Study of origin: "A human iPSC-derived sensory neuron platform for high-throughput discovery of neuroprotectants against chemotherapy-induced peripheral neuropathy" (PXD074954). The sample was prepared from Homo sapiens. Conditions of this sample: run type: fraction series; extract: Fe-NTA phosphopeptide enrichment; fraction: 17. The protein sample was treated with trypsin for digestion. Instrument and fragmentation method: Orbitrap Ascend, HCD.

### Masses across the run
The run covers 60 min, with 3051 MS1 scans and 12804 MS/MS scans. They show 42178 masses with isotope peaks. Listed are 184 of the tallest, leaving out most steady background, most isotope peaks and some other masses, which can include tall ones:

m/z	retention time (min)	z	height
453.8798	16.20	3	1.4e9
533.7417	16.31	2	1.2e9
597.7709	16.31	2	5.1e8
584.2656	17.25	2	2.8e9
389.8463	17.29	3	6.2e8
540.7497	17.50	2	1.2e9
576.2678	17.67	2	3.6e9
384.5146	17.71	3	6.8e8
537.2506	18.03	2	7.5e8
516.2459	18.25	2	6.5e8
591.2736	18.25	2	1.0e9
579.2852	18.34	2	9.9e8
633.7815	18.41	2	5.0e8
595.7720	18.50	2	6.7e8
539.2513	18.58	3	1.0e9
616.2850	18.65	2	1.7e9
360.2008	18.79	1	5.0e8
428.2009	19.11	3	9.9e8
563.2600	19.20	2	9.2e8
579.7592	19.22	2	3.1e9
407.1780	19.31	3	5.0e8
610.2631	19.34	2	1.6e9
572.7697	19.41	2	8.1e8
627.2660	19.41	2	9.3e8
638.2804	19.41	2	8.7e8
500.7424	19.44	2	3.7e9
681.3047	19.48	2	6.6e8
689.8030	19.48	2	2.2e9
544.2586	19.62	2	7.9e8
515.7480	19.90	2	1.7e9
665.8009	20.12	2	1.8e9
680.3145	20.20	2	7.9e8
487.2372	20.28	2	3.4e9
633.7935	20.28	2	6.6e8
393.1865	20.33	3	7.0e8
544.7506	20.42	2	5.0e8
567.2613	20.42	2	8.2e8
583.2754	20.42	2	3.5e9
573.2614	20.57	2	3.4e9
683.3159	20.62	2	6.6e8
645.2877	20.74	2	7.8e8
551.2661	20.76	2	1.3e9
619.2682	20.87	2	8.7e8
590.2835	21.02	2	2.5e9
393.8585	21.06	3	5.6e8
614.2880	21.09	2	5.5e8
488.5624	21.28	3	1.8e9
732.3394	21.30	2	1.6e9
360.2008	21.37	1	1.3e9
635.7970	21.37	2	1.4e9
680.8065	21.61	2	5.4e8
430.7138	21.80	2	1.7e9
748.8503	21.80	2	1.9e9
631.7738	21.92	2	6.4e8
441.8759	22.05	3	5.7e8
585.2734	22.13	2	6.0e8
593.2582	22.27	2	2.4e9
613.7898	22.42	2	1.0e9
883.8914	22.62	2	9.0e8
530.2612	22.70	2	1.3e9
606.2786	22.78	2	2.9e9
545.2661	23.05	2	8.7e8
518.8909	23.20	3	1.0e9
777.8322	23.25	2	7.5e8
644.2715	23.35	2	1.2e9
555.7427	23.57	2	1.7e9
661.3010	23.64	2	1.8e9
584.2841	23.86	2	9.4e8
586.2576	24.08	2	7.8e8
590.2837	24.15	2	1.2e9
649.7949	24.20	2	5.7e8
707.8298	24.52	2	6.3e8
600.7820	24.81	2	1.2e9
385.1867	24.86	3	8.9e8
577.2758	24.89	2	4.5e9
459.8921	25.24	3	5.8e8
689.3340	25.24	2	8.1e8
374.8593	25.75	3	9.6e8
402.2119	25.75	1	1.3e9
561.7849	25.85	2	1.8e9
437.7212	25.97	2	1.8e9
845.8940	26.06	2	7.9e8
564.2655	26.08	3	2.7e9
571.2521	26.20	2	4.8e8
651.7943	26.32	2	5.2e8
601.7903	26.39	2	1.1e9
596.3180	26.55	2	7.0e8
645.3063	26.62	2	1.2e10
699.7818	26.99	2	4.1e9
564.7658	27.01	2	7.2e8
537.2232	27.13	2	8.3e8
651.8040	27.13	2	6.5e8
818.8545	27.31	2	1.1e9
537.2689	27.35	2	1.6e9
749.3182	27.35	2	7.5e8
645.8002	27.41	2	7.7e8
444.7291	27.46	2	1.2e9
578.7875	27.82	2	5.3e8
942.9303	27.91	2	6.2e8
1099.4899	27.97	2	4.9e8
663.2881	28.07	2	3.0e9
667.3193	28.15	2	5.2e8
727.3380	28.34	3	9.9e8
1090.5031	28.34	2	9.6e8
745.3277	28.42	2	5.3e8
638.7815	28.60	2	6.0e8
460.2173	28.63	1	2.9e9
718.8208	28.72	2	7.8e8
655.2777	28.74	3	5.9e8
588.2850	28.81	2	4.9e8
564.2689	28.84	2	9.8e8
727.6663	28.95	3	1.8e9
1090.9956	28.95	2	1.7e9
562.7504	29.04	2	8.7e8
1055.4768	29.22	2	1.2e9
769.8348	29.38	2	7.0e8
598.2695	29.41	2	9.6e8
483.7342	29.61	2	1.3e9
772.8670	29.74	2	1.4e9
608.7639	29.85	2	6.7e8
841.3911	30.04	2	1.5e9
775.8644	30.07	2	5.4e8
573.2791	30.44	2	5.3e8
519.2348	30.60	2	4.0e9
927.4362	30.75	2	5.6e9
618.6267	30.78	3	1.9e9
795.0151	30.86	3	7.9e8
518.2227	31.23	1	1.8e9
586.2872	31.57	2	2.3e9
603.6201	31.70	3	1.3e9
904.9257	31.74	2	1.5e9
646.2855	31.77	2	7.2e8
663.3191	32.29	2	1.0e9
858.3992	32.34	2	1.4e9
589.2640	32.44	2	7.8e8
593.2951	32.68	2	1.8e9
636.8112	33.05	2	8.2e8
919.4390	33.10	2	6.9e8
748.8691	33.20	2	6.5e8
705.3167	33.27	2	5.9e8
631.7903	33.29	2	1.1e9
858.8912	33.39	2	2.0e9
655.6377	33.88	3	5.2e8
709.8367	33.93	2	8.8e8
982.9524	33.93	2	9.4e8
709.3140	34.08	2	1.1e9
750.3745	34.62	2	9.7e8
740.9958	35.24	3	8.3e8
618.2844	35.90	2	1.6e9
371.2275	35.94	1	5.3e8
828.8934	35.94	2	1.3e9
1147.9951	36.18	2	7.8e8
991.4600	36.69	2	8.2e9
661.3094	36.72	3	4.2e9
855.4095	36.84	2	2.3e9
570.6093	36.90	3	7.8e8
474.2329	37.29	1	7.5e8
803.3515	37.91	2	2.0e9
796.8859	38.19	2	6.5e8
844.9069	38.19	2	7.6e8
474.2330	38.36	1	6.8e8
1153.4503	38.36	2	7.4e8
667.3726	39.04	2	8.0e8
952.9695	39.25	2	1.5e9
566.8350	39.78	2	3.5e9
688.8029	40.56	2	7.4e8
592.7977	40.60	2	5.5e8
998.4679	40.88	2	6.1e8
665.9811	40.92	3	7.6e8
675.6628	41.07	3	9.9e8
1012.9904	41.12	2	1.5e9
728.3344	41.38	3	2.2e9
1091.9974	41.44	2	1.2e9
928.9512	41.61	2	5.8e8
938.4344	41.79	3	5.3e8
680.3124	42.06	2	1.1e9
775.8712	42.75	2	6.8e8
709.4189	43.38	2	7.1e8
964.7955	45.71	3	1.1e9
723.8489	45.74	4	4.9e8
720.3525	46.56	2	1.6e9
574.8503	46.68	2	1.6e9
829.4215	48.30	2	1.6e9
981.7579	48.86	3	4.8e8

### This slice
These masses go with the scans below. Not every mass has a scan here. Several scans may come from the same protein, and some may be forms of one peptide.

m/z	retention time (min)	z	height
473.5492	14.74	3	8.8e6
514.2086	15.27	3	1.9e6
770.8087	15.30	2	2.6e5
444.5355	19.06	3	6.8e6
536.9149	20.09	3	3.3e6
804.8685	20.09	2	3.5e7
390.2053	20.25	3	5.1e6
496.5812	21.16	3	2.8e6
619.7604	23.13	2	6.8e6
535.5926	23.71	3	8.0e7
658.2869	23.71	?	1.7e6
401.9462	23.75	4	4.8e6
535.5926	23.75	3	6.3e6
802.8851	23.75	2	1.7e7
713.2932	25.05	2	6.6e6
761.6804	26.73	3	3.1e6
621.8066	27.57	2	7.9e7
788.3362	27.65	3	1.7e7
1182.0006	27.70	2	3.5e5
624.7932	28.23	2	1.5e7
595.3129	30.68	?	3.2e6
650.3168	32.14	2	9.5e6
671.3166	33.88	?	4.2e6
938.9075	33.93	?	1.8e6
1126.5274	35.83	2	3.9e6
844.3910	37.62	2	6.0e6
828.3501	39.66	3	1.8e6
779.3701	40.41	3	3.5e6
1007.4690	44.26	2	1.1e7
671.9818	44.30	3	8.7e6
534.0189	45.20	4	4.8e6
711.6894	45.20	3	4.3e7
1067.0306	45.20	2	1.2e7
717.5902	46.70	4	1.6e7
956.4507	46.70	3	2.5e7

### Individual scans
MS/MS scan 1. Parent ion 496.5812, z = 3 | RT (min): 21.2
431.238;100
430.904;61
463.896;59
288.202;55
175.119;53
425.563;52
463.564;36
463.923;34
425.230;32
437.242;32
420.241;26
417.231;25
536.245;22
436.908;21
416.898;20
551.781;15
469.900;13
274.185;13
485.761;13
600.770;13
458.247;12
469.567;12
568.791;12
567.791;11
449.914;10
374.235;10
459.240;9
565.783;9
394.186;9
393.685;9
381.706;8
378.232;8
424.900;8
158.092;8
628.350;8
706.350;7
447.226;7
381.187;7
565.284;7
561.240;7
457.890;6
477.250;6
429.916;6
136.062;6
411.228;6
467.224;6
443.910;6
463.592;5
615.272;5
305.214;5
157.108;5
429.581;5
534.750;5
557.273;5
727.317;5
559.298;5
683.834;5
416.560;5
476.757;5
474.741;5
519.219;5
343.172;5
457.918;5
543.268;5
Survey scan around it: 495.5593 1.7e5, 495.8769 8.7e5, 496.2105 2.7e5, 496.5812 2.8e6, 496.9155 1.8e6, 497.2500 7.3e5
Likeliest peptide: [TMTpro]-DARDS[Phospho]RDIR [almost certain]
From: Nuclear receptor coactivator 5 (NCOA5, Q9HCD5)
Matched peaks: y(2) = 288.202, y(1) = 175.119, parent-H3PO4+++ = 463.923, b(1) = 420.241, b(7)-H3PO4++ = 551.781, y(8)-H3PO4++ = 485.761, b(7)++ = 600.770, b(4)++ = 381.706, y(1)-NH3 = 158.092, y(5)-H3PO4 = 628.350, cleaved tag = 305.214, y(1)-H2O = 157.108, y(8)++ = 534.750, ARD internal = 343.172

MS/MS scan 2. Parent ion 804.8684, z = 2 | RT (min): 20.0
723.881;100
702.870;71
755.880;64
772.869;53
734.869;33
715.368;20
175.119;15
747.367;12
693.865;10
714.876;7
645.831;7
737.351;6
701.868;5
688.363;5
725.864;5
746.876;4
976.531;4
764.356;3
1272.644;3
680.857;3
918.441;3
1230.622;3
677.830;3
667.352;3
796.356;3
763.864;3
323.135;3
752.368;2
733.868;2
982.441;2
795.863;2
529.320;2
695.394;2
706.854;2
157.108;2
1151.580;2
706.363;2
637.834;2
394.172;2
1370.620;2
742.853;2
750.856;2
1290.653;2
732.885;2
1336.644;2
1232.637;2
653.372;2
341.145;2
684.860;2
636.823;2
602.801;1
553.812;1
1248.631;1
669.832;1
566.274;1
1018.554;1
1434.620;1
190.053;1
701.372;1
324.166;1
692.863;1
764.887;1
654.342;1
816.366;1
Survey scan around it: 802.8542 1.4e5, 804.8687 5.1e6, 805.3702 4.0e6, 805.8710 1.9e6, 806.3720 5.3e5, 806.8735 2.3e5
Likeliest peptide: [Acetyl]-M[Oxidation]NTAPSRPS[Phospho]PTRR [highly likely]
From: Nuclear receptor coactivator 5 (NCOA5, Q9HCD5)
Matched peaks: parent-H3PO4++ = 755.880, parent-CH4SO++ = 772.869, y(1) = 175.119, parent-NH3++ = 796.356, b(7)-CH4SO = 752.368, b(9)-H3PO4 = 982.441, parent-H2O++ = 795.863, y(4) = 529.320, y(6)-H3PO4 = 695.394, y(1)-H2O = 157.108, b(12)-CH4SO = 1370.620, b(12)-H3PO4 = 1336.644, b(3)-CH4SO = 341.145, y(10)++ = 602.801, y(10)-H3PO4++ = 553.812, b(12) = 1434.620, b(1) = 190.053, b(7) = 816.366

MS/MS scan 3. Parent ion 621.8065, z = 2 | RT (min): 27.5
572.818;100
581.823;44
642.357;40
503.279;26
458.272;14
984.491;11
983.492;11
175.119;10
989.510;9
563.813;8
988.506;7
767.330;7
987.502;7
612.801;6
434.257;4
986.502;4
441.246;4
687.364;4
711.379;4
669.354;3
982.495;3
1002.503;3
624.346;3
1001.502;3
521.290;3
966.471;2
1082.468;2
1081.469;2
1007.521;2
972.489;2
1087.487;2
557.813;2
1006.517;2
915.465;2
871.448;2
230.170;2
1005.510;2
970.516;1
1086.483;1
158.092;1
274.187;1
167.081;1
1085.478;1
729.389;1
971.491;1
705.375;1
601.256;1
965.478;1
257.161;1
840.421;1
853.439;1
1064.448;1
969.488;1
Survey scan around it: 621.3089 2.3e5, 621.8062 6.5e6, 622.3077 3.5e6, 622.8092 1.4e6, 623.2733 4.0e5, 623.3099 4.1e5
Likeliest peptide: [TMTpro]-ES[Phospho]PSPSVR [almost certain]
From: Coiled-coil and C2 domain-containing protein 1B (CC2D1B, Q5T0F9)
Matched peaks: parent-H3PO4++ = 572.818, y(6) = 642.357, b(2)-H3PO4 = 503.279, y(4) = 458.272, y(1) = 175.119, b(4)-H2O = 767.330, parent-H2O++ = 612.801, b(1) = 434.257, y(4)-NH3 = 441.246, b(4)-H3PO4 = 687.364, y(7)-H3PO4 = 711.379, y(6)-H2O = 624.346, b(6)-H3PO4 = 871.448, b(7)-H3PO4 = 970.516, y(1)-NH3 = 158.092, y(2) = 274.187, b(2) = 601.256, y(2)-NH3 = 257.161

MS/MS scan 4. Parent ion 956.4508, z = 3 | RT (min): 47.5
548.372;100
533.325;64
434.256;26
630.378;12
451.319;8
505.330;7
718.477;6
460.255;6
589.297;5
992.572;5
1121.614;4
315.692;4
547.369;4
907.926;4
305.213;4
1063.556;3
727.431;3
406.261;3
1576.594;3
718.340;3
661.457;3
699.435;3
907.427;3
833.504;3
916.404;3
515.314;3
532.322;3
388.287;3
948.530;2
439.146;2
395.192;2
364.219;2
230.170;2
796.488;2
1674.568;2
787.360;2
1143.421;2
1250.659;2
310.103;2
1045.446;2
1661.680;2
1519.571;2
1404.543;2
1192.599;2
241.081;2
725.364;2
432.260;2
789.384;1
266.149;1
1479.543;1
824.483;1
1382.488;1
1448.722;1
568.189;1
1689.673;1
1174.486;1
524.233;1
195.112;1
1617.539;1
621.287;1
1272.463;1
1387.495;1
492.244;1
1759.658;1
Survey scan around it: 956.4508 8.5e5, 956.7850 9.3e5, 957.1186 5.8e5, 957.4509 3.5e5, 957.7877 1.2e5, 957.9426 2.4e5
Likeliest peptide: [TMTpro]-EVPPPPAEES[Phospho]EEEDDDGLPK[TMTpro] [almost certain]
From: Anthrax toxin receptor 1 (ANTXR1, Q9H6X2)
Matched peaks: y(2) = 548.372, b(2) = 533.325, b(1) = 434.256, b(3) = 630.378, y(1) = 451.319, a(2) = 505.330, y(4) = 718.477, PPPPA internal = 460.255, PPPPAE internal = 589.297, b(7) = 992.572, b(8) = 1121.614, cleaved tag = 305.213, y(7) = 1063.556, b(4) = 727.431, a(1) = 406.261, y(3) = 661.457, a(4) = 699.435, y(5) = 833.504, b(2)-H2O = 515.314, y(6) = 948.530, PPAE internal = 395.192, a(5) = 796.488, b(9) = 1250.659, y(8) = 1192.599, PPA internal = 266.149, b(5) = 824.483, b(11)-H3PO4 = 1448.722, PPAEE internal = 524.233, PP internal = 195.112, PPPAEE internal = 621.287, PPPAE internal = 492.244

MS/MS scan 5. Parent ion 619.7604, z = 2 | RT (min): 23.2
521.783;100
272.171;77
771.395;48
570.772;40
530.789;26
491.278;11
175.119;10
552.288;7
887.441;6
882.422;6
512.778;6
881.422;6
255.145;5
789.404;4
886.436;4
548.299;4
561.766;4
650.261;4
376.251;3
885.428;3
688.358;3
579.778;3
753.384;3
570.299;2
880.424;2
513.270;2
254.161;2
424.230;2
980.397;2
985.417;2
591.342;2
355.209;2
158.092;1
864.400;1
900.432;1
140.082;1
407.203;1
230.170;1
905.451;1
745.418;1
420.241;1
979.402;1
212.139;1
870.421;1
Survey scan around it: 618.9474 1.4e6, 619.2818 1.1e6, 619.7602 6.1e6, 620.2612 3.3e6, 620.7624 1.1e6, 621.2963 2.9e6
Likeliest peptide: [TMTpro]-ADGAS[Phospho]T[Phospho]PR [almost certain]
From: Frizzled-6 (FZD6, O60353)
Matched peaks: y(2) = 272.171, parent-H3PO4++ = 570.772, b(2) = 491.278, y(1) = 175.119, y(2)-NH3 = 255.145, b(3) = 548.299, y(6)-H3PO4 = 650.261, b(1) = 376.251, b(5)-H3PO4 = 688.358, y(2)-H2O = 254.161, y(3)-H3PO4 = 355.209, y(1)-NH3 = 158.092

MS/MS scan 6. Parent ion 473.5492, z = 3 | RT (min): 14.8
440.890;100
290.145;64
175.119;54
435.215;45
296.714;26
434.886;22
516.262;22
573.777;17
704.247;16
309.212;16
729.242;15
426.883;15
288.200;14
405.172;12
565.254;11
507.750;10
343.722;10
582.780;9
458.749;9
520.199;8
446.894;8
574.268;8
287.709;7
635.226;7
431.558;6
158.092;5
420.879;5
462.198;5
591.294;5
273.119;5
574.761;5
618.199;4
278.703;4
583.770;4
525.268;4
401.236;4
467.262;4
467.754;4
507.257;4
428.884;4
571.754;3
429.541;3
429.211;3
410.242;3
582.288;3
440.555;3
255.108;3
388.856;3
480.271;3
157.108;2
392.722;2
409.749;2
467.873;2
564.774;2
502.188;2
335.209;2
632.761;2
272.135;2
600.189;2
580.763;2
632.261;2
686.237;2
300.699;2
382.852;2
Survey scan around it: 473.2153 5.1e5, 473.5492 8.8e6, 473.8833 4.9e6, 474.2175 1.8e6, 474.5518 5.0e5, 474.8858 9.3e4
Likeliest peptide: [TMTpro]-RRS[Phospho]DDDDR [almost certain]
From: Nuclear cap-binding protein subunit 1 (NCBP1, Q09161)
Matched peaks: parent-H3PO4+++ = 440.890, y(2) = 290.145, y(1) = 175.119, b(6)-H3PO4++ = 516.262, b(7)-H3PO4++ = 573.777, y(6)-H3PO4 = 704.247, b(2)++ = 309.212, y(3) = 405.172, b(6)++ = 565.254, b(3)-H3PO4++ = 343.722, b(5)-H3PO4++ = 458.749, y(4) = 520.199, y(5) = 635.226, y(1)-NH3 = 158.092, y(2)-NH3 = 273.119, y(5)-NH3 = 618.199, b(4)-H3PO4++ = 401.236, y(1)-H2O = 157.108, parent-NH3+++ = 467.873, y(4)-H2O = 502.188, y(2)-H2O = 272.135, b(2)-NH3++ = 300.699

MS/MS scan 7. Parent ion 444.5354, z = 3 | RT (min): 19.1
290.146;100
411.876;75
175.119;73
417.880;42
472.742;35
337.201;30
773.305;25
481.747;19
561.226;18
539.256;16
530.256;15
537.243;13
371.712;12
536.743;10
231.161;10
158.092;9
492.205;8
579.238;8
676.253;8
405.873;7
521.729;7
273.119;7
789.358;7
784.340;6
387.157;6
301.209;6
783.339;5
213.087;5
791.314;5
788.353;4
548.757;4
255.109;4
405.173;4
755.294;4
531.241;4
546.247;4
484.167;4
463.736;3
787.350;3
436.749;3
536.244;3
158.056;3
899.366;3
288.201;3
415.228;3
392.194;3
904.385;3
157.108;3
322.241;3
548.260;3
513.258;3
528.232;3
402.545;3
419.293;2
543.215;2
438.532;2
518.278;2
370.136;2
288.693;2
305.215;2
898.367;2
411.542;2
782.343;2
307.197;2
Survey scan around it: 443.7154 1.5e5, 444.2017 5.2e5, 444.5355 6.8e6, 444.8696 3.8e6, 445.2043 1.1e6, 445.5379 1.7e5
Likeliest peptide: [TMTpro]-RPDS[Phospho]SDDR [almost certain]
From: Zinc finger RNA-binding protein (ZFR, Q96KR1)
Matched peaks: y(2) = 290.146, parent-H3PO4+++ = 411.876, y(1) = 175.119, b(6)-H3PO4++ = 472.742, b(3)++ = 337.201, y(7)-H3PO4 = 773.305, y(5)-H3PO4 = 561.226, b(7)-H3PO4++ = 530.256, b(4)-H3PO4++ = 371.712, b(1)++ = 231.161, y(1)-NH3 = 158.092, y(4) = 492.205, b(7)++ = 579.238, y(6)-H3PO4 = 676.253, b(6)++ = 521.729, y(2)-NH3 = 273.119, PD internal = 213.087, y(3) = 405.173, b(5)-H3PO4++ = 415.228, y(1)-H2O = 157.108, parent-H2O+++ = 438.532, cleaved tag = 305.215

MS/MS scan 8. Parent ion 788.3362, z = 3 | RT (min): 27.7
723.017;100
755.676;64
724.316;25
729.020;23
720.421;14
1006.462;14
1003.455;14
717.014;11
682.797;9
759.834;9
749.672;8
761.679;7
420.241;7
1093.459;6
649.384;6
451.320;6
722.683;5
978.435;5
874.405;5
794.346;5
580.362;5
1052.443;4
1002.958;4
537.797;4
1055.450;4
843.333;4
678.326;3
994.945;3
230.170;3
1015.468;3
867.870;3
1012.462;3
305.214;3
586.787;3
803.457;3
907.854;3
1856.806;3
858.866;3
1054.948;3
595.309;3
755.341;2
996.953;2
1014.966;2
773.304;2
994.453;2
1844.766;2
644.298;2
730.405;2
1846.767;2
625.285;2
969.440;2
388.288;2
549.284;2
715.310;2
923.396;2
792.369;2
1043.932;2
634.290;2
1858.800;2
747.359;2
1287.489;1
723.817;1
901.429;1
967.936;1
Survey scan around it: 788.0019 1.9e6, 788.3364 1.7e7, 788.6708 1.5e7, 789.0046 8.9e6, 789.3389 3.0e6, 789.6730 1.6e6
Likeliest peptide: [TMTpro]-DEENGEDRDT[Phospho]AS[Phospho]EK[TMTpro] [almost certain]
From: WD repeat-containing protein 43 (WDR43, Q15061)
Matched peaks: parent-H3PO4+++ = 755.676, b(10)-H3PO4++ = 724.316, y(4)-H3PO4 = 720.421, b(9)++ = 682.797, b(11)-H3PO4++ = 759.834, b(1) = 420.241, b(7) = 1093.459, y(3)-H3PO4 = 649.384, y(1) = 451.320, b(6) = 978.435, y(11)-H3PO4++ = 794.346, y(2) = 580.362, y(11)++ = 843.333, b(3) = 678.326, cleaved tag = 305.214, y(7)-H3PO4++ = 586.787, y(12)++ = 907.854, y(12)-H3PO4++ = 858.866, b(10)++ = 773.304, y(8)-H3PO4++ = 644.298, b(8)++ = 625.285, b(2) = 549.284, y(13)-H3PO4++ = 923.396, b(4) = 792.369, y(3) = 747.359, y(5)-H3PO4 = 901.429

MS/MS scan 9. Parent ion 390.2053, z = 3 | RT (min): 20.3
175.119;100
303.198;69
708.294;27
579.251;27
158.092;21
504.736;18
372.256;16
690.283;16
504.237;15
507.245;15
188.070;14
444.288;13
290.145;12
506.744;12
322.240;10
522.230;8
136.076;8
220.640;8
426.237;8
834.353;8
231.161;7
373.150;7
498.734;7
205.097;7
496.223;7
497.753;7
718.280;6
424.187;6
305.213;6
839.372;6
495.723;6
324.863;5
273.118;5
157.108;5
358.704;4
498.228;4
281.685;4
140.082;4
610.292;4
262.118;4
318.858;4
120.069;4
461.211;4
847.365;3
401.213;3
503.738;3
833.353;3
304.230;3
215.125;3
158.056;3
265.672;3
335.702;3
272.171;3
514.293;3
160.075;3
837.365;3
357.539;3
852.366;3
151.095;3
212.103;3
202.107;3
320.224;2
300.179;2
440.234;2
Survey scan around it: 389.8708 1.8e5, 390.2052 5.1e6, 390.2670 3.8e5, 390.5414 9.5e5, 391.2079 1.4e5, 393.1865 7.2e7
Likeliest peptide: [TMTpro]-REGS[Dehydrated]YDR [highly likely]
From: Nuclear receptor coactivator 5 (NCOA5, Q9HCD5)
Matched peaks: y(1) = 175.119, y(6) = 708.294, y(5) = 579.251, y(1)-NH3 = 158.092, y(6)-H2O = 690.283, y(2) = 290.145, y(4) = 522.230, imm(Y) = 136.076, b(1)++ = 231.161, b(6)++ = 497.753, cleaved tag = 305.213, y(2)-NH3 = 273.118, y(1)-H2O = 157.108, b(4)++ = 358.704, b(5)++ = 440.234

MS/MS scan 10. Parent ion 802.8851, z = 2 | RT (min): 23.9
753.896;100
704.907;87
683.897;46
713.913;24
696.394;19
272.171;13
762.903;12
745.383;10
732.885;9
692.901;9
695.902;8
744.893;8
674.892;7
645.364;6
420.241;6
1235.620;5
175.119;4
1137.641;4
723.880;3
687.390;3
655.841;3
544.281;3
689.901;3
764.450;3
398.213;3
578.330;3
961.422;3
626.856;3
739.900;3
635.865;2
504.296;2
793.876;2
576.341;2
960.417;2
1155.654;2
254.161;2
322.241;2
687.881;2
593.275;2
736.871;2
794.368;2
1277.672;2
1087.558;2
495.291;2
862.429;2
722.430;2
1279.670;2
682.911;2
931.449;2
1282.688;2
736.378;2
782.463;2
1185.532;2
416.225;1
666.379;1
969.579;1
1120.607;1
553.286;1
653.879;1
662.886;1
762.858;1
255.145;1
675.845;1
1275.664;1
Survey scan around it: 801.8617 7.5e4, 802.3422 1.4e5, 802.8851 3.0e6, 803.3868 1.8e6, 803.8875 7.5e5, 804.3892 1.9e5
Likeliest peptide: [TMTpro]-DRS[Phospho]PIRGS[Phospho]PR [almost certain]
From: Nuclear receptor coactivator 5 (NCOA5, Q9HCD5)
Matched peaks: parent-H3PO4++ = 753.896, y(2) = 272.171, b(3)-H3PO4 = 645.364, b(1) = 420.241, b(8)-H3PO4 = 1235.620, y(1) = 175.119, y(9)-H3PO4++ = 544.281, y(7)-H3PO4 = 764.450, y(4)-H3PO4 = 398.213, parent-H2O++ = 793.876, b(2) = 576.341, y(2)-H2O = 254.161, parent-NH3++ = 794.368, y(9)-H3PO4 = 1087.558, y(7) = 862.429, y(8)-H3PO4 = 931.449, y(9) = 1185.532, y(2)-NH3 = 255.145

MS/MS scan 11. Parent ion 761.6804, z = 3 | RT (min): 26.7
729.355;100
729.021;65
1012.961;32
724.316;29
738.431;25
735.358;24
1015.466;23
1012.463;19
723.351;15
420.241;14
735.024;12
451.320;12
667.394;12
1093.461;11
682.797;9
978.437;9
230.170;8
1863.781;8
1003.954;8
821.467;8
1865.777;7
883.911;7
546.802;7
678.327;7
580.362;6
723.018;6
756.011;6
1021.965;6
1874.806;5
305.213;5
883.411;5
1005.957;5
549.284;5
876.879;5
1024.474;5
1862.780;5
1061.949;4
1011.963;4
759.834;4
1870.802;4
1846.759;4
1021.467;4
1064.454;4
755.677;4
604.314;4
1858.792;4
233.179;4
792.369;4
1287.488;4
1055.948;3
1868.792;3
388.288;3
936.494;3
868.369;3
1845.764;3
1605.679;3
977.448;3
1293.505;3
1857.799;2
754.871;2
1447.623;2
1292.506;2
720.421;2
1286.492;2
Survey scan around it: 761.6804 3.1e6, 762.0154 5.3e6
Against scan 8, this peptide measures about 79.97 Da lighter. The peaks in common include scan 8's b(2), b(3), b(4), b(6), b(7), b(9)++, y(1) and y(2). Moved by the same mass: scan 8's y(3) to 667.394.
Likeliest peptide: [TMTpro]-DEENGEDRDT[Phospho]ASEK[TMTpro] [almost certain]
From: WD repeat-containing protein 43 (WDR43, Q15061)
Matched peaks: parent-H3PO4+++ isotope = 729.355, parent-H3PO4+++ = 729.021, b(10)-H3PO4++ = 724.316, y(4) = 738.431, b(1) = 420.241, y(1) = 451.320, y(3) = 667.394, b(7) = 1093.461, b(9)++ = 682.797, b(6) = 978.437, y(13) = 1863.781, y(5)-H3PO4 = 821.467, y(13)-H3PO4++ isotope = 883.911, y(7)-H3PO4++ = 546.802, b(3) = 678.327, y(2) = 580.362, parent-NH3+++ = 756.011, cleaved tag = 305.213, y(13)-H3PO4++ = 883.411, b(2) = 549.284, b(11)-H3PO4++ = 759.834, y(13)-NH3 = 1846.759, parent-H2O+++ = 755.677, y(8)-H3PO4++ = 604.314, b(4) = 792.369, y(6)-H3PO4 = 936.494, b(10)-H3PO4 = 1447.623, y(4)-H2O = 720.421

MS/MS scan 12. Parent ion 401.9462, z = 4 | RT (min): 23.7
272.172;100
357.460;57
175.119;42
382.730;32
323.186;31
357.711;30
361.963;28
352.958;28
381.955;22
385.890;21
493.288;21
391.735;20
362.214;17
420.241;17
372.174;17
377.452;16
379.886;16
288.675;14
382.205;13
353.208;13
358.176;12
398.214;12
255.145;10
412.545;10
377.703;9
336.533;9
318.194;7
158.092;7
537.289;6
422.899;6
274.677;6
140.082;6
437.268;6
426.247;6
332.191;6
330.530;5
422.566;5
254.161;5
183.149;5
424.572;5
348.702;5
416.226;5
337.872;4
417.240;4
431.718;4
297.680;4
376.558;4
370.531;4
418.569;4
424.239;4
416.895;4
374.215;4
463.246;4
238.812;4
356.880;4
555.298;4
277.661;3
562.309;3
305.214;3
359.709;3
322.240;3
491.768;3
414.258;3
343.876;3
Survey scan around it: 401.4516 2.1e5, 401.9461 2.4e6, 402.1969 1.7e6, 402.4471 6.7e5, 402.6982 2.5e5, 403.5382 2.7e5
Same neutral mass as scan 10, at another charge and at about the same time. Shared peaks include scan 10's b(1), y(1) and y(2).
Likeliest peptide: [TMTpro]-DRS[Phospho]PIRGS[Phospho]PR [almost certain]
From: Nuclear receptor coactivator 5 (NCOA5, Q9HCD5)
Matched peaks: y(2) = 272.172, y(1) = 175.119, y(7)-H3PO4++ = 382.730, b(3)-H3PO4++ = 323.186, b(1) = 420.241, b(3)++ = 372.174, parent-H3PO4++++ = 377.452, b(2)++ = 288.675, y(4)-H3PO4 = 398.214, y(2)-NH3 = 255.145, parent-H3PO4++++ isotope = 377.703, y(1)-NH3 = 158.092, y(2)-H2O = 254.161, y(7)++ = 431.718, b(6)+++ = 370.531, b(6)++ = 555.298, y(5)-H3PO4++ = 277.661, cleaved tag = 305.214

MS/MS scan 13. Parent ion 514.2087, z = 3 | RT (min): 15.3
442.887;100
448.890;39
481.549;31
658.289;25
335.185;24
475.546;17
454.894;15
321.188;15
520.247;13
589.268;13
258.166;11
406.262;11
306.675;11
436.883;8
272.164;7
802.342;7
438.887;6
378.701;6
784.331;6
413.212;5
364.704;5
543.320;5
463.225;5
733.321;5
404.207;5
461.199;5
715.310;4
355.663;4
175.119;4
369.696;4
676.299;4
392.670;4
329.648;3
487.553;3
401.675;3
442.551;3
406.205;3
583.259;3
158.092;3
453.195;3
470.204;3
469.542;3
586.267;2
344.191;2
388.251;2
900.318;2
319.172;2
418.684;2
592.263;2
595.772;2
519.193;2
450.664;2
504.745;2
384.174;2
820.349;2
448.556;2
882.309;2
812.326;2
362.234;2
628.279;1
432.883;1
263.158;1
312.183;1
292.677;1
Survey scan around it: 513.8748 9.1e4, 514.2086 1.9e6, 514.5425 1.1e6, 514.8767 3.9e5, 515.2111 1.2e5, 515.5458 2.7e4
Likeliest peptide: [TMTpro]-THS[Phospho]GSS[Phospho]GGSGSR [highly likely] or [TMTpro]-THS[Phospho]GS[Phospho]SGGSGSR [less likely]
The doubt is over which residue is modified.
From: Abl interactor 1 (ABI1, Q8IZP0)
Matched peaks, taking the likeliest candidate: parent-H3PO4+++ = 481.549, b(4)-H3PO4++ = 335.185, y(6) = 520.247, y(7)-H3PO4 = 589.268, b(1) = 406.262, b(3)-H3PO4++ = 306.675, b(2)++ = 272.164, b(5)-H3PO4++ = 378.701, b(2) = 543.320, y(5) = 463.225, y(9)-H3PO4 = 733.321, b(3)++ = 355.663, y(1) = 175.119, y(8)-H3PO4 = 676.299, y(4) = 406.205, y(1)-NH3 = 158.092, y(10)-H3PO4 = 900.318, y(3) = 319.172, b(5)-H2O++ = 418.684, y(11)-H3PO4++ = 519.193, y(10)-H3PO4++ = 450.664, b(4)++ = 384.174, b(2)-H2O++ = 263.158

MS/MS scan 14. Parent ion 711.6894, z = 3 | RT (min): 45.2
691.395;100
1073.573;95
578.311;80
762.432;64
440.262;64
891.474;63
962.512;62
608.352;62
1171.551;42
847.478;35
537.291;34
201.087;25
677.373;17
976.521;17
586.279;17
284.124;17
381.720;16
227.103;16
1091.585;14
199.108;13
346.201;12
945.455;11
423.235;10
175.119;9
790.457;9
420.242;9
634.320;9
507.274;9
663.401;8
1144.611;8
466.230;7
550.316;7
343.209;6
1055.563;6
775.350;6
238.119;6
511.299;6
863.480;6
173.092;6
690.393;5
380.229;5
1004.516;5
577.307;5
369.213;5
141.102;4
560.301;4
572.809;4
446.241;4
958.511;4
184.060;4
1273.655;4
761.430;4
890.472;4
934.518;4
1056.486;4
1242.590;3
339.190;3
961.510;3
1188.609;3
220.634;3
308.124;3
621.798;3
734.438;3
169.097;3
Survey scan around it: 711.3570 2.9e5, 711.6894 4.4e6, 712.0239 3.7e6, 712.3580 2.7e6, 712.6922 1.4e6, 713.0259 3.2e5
Likeliest peptide: [TMTpro]-DSALAEAPEGLS[Phospho]PAPPAR [almost certain]
From: Ubiquitin carboxyl-terminal hydrolase 42 (USP42, Q9H9J4)
Matched peaks: b(4) = 691.395, y(11)-H3PO4 = 1073.573, b(3) = 578.311, b(5) = 762.432, y(4) = 440.262, b(6) = 891.474, b(7) = 962.512, y(6) = 608.352, y(11) = 1171.551, y(9)-H3PO4 = 847.478, y(11)-H3PO4++ = 537.291, AE internal = 201.087, y(7)-H3PO4 = 677.373, y(10)-H3PO4 = 976.521, y(11)++ = 586.279, PEG internal = 284.124, PE internal = 227.103, PE-CO internal = 199.108, y(9) = 945.455, y(4)-NH3 = 423.235, y(1) = 175.119, y(8)-H3PO4 = 790.457, b(1) = 420.242, b(2) = 507.274, a(4) = 663.401, y(12)-H3PO4 = 1144.611, a(3) = 550.316, y(3) = 343.209, y(7) = 775.350, y(5) = 511.299, a(6) = 863.480, AE-CO internal = 173.092, AP-CO internal = 141.102, b(3)-H2O = 560.301, y(12)-H3PO4++ = 572.809, y(13)-H3PO4 = 1273.655, a(7) = 934.518, y(10)-H2O = 1056.486, y(12) = 1242.590, y(7)-H3PO4++ = 339.190, b(9) = 1188.609, y(4)++ = 220.634, y(12)++ = 621.798, a(5) = 734.438, AP internal = 169.097

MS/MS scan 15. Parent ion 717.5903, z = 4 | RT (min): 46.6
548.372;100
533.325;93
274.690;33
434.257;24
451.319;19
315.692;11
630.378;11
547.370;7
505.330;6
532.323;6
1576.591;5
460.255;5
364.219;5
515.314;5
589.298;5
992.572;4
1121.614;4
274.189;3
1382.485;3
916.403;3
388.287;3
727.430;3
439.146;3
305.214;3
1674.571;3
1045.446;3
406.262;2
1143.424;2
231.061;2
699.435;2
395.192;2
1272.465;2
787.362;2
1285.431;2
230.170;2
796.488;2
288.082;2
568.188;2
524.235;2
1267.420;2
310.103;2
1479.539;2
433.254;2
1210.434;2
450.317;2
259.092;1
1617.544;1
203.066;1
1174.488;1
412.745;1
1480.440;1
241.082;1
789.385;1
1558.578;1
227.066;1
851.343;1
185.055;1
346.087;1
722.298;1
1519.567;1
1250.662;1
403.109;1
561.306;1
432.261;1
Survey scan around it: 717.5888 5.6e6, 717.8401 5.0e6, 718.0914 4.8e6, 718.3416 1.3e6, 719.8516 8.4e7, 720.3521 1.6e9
The same neutral mass as scan 4, at another charge. The peaks in common include scan 4's b(2), b(3), b(4), b(7), b(8), b(9), y(1) and y(2).
Likeliest peptide: [TMTpro]-EVPPPPAEES[Phospho]EEEDDDGLPK[TMTpro] [highly likely]
From: Anthrax toxin receptor 1 (ANTXR1, Q9H6X2)
Matched peaks: y(2) = 548.372, b(2) = 533.325, y(2)++ = 274.690, b(1) = 434.257, y(1) = 451.319, b(3) = 630.378, a(2) = 505.330, PPPPA internal = 460.255, b(2)-H2O = 515.314, PPPPAE internal = 589.298, b(7) = 992.572, b(8) = 1121.614, b(4) = 727.430, cleaved tag = 305.214, a(1) = 406.262, DD internal = 231.061, a(4) = 699.435, PPAE internal = 395.192, DDG internal = 288.082, PPAEE internal = 524.235, EE internal = 259.092, DD-CO internal = 203.066, EE-H2O internal = 241.082, DDD internal = 346.087, b(9) = 1250.662, DDDG internal = 403.109

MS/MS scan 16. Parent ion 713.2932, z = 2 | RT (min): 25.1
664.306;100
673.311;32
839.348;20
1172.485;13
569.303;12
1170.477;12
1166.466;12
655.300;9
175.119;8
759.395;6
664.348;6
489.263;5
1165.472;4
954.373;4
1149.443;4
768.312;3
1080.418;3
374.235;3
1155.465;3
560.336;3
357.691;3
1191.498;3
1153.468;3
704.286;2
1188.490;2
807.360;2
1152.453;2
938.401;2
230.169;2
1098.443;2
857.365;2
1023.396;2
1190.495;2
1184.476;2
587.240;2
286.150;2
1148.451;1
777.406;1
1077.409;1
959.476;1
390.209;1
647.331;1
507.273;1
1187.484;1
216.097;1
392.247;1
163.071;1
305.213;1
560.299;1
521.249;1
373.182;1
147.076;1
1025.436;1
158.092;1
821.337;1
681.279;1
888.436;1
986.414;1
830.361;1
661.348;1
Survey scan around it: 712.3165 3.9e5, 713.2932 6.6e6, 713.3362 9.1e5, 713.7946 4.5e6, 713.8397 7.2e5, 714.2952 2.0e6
Likeliest peptide: [TMTpro]-S[Phospho]DASC[Carbamidomethyl]MSQR [almost certain]
From: Ras association domain-containing protein 4 (RASSF4, Q9H2L5)
Matched peaks: parent-H3PO4++ = 664.306, y(7) = 839.348, y(1) = 175.119, b(2)-H3PO4 = 489.263, y(8) = 954.373, y(6) = 768.312, parent-H2O++ = 704.286, b(5)-H3PO4 = 807.360, b(6)-H3PO4 = 938.401, b(2) = 587.240, y(2)-NH3 = 286.150, y(3) = 390.209, b(4)-H3PO4 = 647.331, SQ internal = 216.097, cleaved tag = 305.213, b(3)-H3PO4 = 560.299, y(4) = 521.249, y(3)-NH3 = 373.182, b(7)-H3PO4 = 1025.436, y(1)-NH3 = 158.092, y(7)-H2O = 821.337, y(5) = 681.279

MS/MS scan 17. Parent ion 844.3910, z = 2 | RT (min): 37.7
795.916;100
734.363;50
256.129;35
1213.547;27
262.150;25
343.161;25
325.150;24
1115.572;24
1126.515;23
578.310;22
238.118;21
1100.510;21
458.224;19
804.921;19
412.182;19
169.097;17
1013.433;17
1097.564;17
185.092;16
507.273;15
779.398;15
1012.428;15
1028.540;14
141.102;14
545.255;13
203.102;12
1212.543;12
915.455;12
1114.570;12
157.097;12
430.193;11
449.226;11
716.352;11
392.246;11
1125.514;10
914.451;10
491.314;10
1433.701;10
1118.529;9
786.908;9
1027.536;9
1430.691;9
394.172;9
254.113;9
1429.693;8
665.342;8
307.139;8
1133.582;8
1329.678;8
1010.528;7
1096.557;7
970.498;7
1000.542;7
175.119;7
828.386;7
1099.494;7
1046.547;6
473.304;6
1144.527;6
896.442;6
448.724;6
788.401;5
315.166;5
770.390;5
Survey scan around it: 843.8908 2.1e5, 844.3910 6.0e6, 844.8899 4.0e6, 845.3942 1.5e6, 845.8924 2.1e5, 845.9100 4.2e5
Likeliest peptide: [TMTpro]-SDASS[Phospho]PTISPASSP [almost certain]
From: Krueppel-like factor 13 (KLF13, Q9Y2Y9)
Matched peaks: b(5)-H3PO4 = 734.363, SPA internal = 256.129, y(4)-H2O = 343.161, b(3) = 578.310, SPA-H2O internal = 238.118, y(5) = 458.224, b(7)-H2O isotope = 1013.433, y(2)-H2O = 185.092, b(2) = 507.273, b(7)-H2O = 1012.428, y(6) = 545.255, y(2) = 203.102, b(9)-H2O = 1212.543, b(1) = 392.246, b(8)-H2O = 1125.514, b(4) = 665.342

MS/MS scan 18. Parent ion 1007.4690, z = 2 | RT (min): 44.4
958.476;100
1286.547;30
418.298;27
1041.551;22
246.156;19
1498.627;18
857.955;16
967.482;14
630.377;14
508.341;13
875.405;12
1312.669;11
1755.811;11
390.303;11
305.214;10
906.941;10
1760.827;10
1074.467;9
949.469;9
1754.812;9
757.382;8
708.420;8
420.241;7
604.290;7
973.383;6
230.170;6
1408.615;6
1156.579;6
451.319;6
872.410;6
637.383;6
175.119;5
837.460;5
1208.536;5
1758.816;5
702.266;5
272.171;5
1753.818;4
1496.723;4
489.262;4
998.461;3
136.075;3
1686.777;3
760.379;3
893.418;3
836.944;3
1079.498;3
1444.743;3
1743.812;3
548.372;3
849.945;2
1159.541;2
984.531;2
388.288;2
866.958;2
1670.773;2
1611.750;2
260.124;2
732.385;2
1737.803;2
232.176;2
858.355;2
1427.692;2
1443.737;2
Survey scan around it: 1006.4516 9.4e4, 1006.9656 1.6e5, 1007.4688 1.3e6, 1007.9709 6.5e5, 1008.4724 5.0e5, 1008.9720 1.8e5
Likeliest peptide: [TMTpro]-DS[Phospho]DGVDGFEAEGK[TMTpro] [almost certain]
From: Zinc finger RNA-binding protein (ZFR, Q96KR1)
Matched peaks: parent-H3PO4++ = 958.476, y(7) = 1041.551, y(2) = 508.341, b(6)-H3PO4 = 875.405, y(10) = 1312.669, cleaved tag = 305.214, y(4) = 708.420, b(1) = 420.241, b(3)-H3PO4 = 604.290, b(6) = 973.383, b(11)-H3PO4 = 1408.615, y(8) = 1156.579, y(1) = 451.319, y(3) = 637.383, y(5) = 837.460, b(9)-H3PO4 = 1208.536, b(3) = 702.266, y(12)-H3PO4 = 1496.723, b(2)-H3PO4 = 489.262, parent-H2O++ = 998.461, b(5)-H3PO4 = 760.379, b(8)-H3PO4 = 1079.498, y(6) = 984.531, b(5) = 858.355, y(11) = 1427.692

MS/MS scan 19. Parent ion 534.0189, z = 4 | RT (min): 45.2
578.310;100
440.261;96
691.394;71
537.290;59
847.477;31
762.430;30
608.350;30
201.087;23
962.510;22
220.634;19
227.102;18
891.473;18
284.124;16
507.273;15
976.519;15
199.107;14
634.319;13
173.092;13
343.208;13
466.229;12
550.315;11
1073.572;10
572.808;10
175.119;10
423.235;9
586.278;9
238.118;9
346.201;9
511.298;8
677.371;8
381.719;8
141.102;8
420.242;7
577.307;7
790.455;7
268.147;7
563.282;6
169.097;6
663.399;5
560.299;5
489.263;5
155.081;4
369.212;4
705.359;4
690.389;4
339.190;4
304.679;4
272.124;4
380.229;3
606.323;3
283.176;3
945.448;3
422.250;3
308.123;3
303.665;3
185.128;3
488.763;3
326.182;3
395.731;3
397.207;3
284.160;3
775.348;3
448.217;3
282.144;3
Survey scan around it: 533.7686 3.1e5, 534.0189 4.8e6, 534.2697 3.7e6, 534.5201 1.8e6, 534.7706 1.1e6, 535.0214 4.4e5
Same neutral mass as scan 14, in a different charge state and at about the same time. Recurring here: scan 14's y(3), y(4), y(4)++, y(5), y(6), y(7), y(9) and y(11)++.
Likeliest peptide: [TMTpro]-DSALAEAPEGLS[Phospho]PAPPAR [almost certain]
From: Ubiquitin carboxyl-terminal hydrolase 42 (USP42, Q9H9J4)
Matched peaks: b(3) = 578.310, y(4) = 440.261, b(4) = 691.394, y(11)-H3PO4++ = 537.290, y(9)-H3PO4 = 847.477, b(5) = 762.430, y(6) = 608.350, AE internal = 201.087, b(7) = 962.510, y(4)++ = 220.634, PE internal = 227.102, b(6) = 891.473, PEG internal = 284.124, b(2) = 507.273, y(10)-H3PO4 = 976.519, PE-CO internal = 199.107, AE-CO internal = 173.092, y(3) = 343.208, a(3) = 550.315, y(11)-H3PO4 = 1073.572, y(12)-H3PO4++ = 572.808, y(1) = 175.119, y(4)-NH3 = 423.235, y(11)++ = 586.278, y(5) = 511.298, y(7)-H3PO4 = 677.371, AP-CO internal = 141.102, b(1) = 420.242, y(8)-H3PO4 = 790.455, AP internal = 169.097, a(4) = 663.399, b(3)-H2O = 560.299, b(2)-H2O = 489.263, y(7)-H3PO4++ = 339.190, y(6)++ = 304.679, AEA internal = 272.124, y(9) = 945.448, y(4)-H2O = 422.250, AL internal = 185.128, y(10)-H3PO4++ = 488.763, y(3)-NH3 = 326.182, y(8)-H3PO4++ = 395.731, PEGL internal = 397.207, y(7) = 775.348

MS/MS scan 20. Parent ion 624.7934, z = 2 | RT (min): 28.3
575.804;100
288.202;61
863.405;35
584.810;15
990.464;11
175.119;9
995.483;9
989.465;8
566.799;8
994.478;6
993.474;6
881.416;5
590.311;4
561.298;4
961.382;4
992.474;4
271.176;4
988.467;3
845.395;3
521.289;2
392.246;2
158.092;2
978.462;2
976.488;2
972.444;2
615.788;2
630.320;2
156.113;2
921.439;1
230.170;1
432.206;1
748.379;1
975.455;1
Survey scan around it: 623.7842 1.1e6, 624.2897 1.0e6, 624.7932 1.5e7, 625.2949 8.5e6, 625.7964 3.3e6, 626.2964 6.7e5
Likeliest peptide: [TMTpro]-SES[Phospho]GTDLR [almost certain]
From: Transcriptional repressor NF-X1 (NFX1, Q12986)
Matched peaks: parent-H3PO4++ = 575.804, y(2) = 288.202, b(6)-H3PO4 = 863.405, y(1) = 175.119, b(3)-H3PO4 = 590.311, y(5) = 561.298, b(6) = 961.382, y(2)-NH3 = 271.176, b(2) = 521.289, b(1) = 392.246, y(1)-NH3 = 158.092, b(7)-H3PO4 = 976.488, parent-H2O++ = 615.788, y(6)-H3PO4 = 630.320, b(5)-H3PO4 = 748.379

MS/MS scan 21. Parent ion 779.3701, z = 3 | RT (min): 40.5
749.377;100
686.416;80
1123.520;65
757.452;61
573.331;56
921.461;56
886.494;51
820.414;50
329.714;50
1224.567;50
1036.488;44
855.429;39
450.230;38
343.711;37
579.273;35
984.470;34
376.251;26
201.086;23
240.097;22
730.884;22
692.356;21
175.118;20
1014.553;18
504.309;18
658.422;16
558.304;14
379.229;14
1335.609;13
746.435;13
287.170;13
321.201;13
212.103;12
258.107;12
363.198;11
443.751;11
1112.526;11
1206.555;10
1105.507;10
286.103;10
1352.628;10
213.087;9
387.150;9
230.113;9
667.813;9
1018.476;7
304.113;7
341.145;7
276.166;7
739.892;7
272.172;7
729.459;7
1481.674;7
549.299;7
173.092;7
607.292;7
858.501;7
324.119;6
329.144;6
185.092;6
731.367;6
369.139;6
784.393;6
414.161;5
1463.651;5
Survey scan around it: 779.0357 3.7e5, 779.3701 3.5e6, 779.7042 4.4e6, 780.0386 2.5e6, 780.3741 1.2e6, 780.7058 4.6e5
Likeliest peptide: [TMTpro]-AQS[Phospho]LAEQTSDTAGLESSTR [almost certain]
From: Transcriptional repressor NF-X1 (NFX1, Q12986)
Matched peaks: y(7) = 749.377, b(4)-H3PO4 = 686.416, y(11) = 1123.520, b(5)-H3PO4 = 757.452, b(3)-H3PO4 = 573.331, y(9) = 921.461, b(6)-H3PO4 = 886.494, y(8) = 820.414, y(12) = 1224.567, y(10) = 1036.488, b(5) = 855.429, y(4) = 450.230, y(5) = 579.273, b(6) = 984.470, b(1) = 376.251, AE internal = 201.086, EQ-H2O internal = 240.097, y(6) = 692.356, y(1) = 175.118, b(7)-H3PO4 = 1014.553, b(2) = 504.309, y(13)-NH3 = 1335.609, QT-H2O internal = 212.103, EQ internal = 258.107, y(3) = 363.198, b(7) = 1112.526, y(12)-H2O = 1206.555, y(11)-H2O = 1105.507, TSD-H2O internal = 286.103, y(13) = 1352.628, QT internal = 230.113, y(13)-H2O++ = 667.813, y(10)-H2O = 1018.476, TSD internal = 304.113, y(2) = 276.166, y(14) = 1481.674, TA internal = 173.092, AEQ internal = 329.144, y(7)-H2O = 731.367, b(4) = 784.393, y(14)-H2O = 1463.651

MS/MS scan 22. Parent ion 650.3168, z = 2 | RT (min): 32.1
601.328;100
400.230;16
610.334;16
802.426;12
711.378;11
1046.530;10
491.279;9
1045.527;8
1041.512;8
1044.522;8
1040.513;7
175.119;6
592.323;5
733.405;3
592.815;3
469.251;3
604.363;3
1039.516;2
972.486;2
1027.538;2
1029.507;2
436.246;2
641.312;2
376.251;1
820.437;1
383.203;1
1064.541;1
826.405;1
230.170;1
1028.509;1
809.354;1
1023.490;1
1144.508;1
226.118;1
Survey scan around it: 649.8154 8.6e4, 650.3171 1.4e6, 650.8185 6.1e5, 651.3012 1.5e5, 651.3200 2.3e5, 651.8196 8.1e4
Likeliest peptide: [TMTpro]-ADLES[Phospho]PQR [almost certain]
From: Krueppel-like factor 13 (KLF13, Q9Y2Y9)
Matched peaks: parent-H3PO4++ = 601.328, y(3) = 400.230, b(5)-H3PO4 = 802.426, y(6)-H3PO4 = 711.378, b(2) = 491.279, y(1) = 175.119, b(4) = 733.405, y(4)-H3PO4 = 469.251, b(3) = 604.363, b(7)-H3PO4 = 1027.538, parent-H2O++ = 641.312, b(1) = 376.251, y(3)-NH3 = 383.203, y(7)-H3PO4 = 826.405, y(6) = 809.354, PQ internal = 226.118

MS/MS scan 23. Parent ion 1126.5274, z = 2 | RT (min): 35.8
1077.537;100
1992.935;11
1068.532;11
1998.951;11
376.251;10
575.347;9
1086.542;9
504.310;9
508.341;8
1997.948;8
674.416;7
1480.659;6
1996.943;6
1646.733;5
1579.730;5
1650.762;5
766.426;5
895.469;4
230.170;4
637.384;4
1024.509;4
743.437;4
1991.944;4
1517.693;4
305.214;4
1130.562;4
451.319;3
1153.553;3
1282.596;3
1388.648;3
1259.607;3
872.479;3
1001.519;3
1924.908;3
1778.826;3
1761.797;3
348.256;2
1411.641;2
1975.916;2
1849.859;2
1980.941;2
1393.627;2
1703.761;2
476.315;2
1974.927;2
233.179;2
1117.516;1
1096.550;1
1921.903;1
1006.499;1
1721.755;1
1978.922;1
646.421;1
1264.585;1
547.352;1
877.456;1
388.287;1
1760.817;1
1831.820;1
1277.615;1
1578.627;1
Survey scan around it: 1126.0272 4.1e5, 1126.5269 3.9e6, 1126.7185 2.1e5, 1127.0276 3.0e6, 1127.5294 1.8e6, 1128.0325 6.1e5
Likeliest peptide: [TMTpro]-AQAVS[Phospho]EEEEEEEGK[TMTpro] [almost certain]
From: ATP-dependent RNA helicase DDX24 (DDX24, Q9GZR7)
Matched peaks: parent-H3PO4++ = 1077.537, b(1) = 376.251, b(3) = 575.347, b(2) = 504.310, y(2) = 508.341, b(4) = 674.416, y(10)-H3PO4 = 1480.659, b(12)-H3PO4 = 1646.733, y(11)-H3PO4 = 1579.730, y(12)-H3PO4 = 1650.762, y(4) = 766.426, y(5) = 895.469, y(3) = 637.384, y(6) = 1024.509, b(5)-H3PO4 = 743.437, b(11)-H3PO4 = 1517.693, cleaved tag = 305.214, b(8)-H3PO4 = 1130.562, y(1) = 451.319, y(7) = 1153.553, y(8) = 1282.596, b(10)-H3PO4 = 1388.648, b(9)-H3PO4 = 1259.607, b(6)-H3PO4 = 872.479, b(7)-H3PO4 = 1001.519, y(13)-H3PO4 = 1778.826, a(1) = 348.256, y(9) = 1411.641, y(9)-H2O = 1393.627, b(13)-H3PO4 = 1703.761, a(2) = 476.315, parent-H2O++ = 1117.516, y(6)-H2O = 1006.499, a(4) = 646.421, y(8)-H2O = 1264.585, a(3) = 547.352, y(5)-H2O = 877.456, y(10) = 1578.627

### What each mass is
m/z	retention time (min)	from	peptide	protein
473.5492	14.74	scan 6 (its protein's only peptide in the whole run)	[TMTpro]-RRS[Phospho]DDDDR	NCBP1 (rests on one peptide)
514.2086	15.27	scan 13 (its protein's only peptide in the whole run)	[TMTpro]-THS[Phospho]GSS[Phospho]GGSGSR (site uncertain)	ABI1 (rests on one peptide)
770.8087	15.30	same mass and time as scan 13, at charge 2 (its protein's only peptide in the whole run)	[TMTpro]-THS[Phospho]GSS[Phospho]GGSGSR (site uncertain)	ABI1 (rests on one peptide)
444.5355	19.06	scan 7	[TMTpro]-RPDS[Phospho]SDDR	ZFR
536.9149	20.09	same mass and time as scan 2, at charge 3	[Acetyl]-M[Oxidation]NTAPSRPS[Phospho]PTRR	NCOA5
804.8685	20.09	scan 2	[Acetyl]-M[Oxidation]NTAPSRPS[Phospho]PTRR	NCOA5
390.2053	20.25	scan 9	[TMTpro]-REGS[Dehydrated]YDR	NCOA5
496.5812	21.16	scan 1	[TMTpro]-DARDS[Phospho]RDIR	NCOA5
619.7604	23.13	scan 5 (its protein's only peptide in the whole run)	[TMTpro]-ADGAS[Phospho]T[Phospho]PR	FZD6 (rests on one peptide)
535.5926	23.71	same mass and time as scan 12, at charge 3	[TMTpro]-DRS[Phospho]PIRGS[Phospho]PR	NCOA5
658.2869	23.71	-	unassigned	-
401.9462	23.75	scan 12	[TMTpro]-DRS[Phospho]PIRGS[Phospho]PR	NCOA5
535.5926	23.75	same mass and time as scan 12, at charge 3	[TMTpro]-DRS[Phospho]PIRGS[Phospho]PR	NCOA5
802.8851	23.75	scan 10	[TMTpro]-DRS[Phospho]PIRGS[Phospho]PR	NCOA5
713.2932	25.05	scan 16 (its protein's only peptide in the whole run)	[TMTpro]-S[Phospho]DASC[Carbamidomethyl]MSQR	RASSF4 (rests on one peptide)
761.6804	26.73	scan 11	[TMTpro]-DEENGEDRDT[Phospho]ASEK[TMTpro]	WDR43
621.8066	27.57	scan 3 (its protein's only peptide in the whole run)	[TMTpro]-ES[Phospho]PSPSVR	CC2D1B (rests on one peptide)
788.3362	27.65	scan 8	[TMTpro]-DEENGEDRDT[Phospho]AS[Phospho]EK[TMTpro]	WDR43
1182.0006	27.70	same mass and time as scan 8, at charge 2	[TMTpro]-DEENGEDRDT[Phospho]AS[Phospho]EK[TMTpro]	WDR43
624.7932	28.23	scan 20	[TMTpro]-SES[Phospho]GTDLR	NFX1
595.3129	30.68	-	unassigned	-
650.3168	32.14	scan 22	[TMTpro]-ADLES[Phospho]PQR	KLF13
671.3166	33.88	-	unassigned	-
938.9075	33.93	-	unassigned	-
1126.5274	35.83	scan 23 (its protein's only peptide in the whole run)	[TMTpro]-AQAVS[Phospho]EEEEEEEGK[TMTpro]	DDX24 (rests on one peptide)
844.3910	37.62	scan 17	[TMTpro]-SDASS[Phospho]PTISPASSP	KLF13
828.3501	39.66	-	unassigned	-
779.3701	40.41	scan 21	[TMTpro]-AQS[Phospho]LAEQTSDTAGLESSTR	NFX1
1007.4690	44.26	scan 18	[TMTpro]-DS[Phospho]DGVDGFEAEGK[TMTpro]	ZFR
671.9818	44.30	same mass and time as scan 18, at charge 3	[TMTpro]-DS[Phospho]DGVDGFEAEGK[TMTpro]	ZFR
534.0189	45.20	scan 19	[TMTpro]-DSALAEAPEGLS[Phospho]PAPPAR	USP42
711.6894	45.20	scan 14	[TMTpro]-DSALAEAPEGLS[Phospho]PAPPAR	USP42
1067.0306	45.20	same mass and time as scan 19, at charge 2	[TMTpro]-DSALAEAPEGLS[Phospho]PAPPAR	USP42
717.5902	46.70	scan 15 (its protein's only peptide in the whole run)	[TMTpro]-EVPPPPAEES[Phospho]EEEDDDGLPK[TMTpro]	ANTXR1 (rests on one peptide)
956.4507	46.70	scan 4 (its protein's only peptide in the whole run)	[TMTpro]-EVPPPPAEES[Phospho]EEEDDDGLPK[TMTpro]	ANTXR1 (rests on one peptide)

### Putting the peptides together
- Scans 1, 2, 9, 10 and 12: 4 peptides of Nuclear receptor coactivator 5 (NCOA5, Q9HCD5). These scans cover residues 1-13, 27-36, 47-55 and 123-129 of its 579 residues.
- Scans 7 and 18: 2 peptides of Zinc finger RNA-binding protein (ZFR, Q96KR1). These scans cover residues 718-725 and 1053-1065 of its 1074 residues.
- Scans 17 and 22: 2 peptides of Krueppel-like factor 13 (KLF13, Q9Y2Y9). These scans cover residues 158-165 and 275-288 of its 288 residues.
- Scans 20 and 21: 2 peptides of Transcriptional repressor NF-X1 (NFX1, Q12986). These scans cover residues 121-147 of its 1120 residues.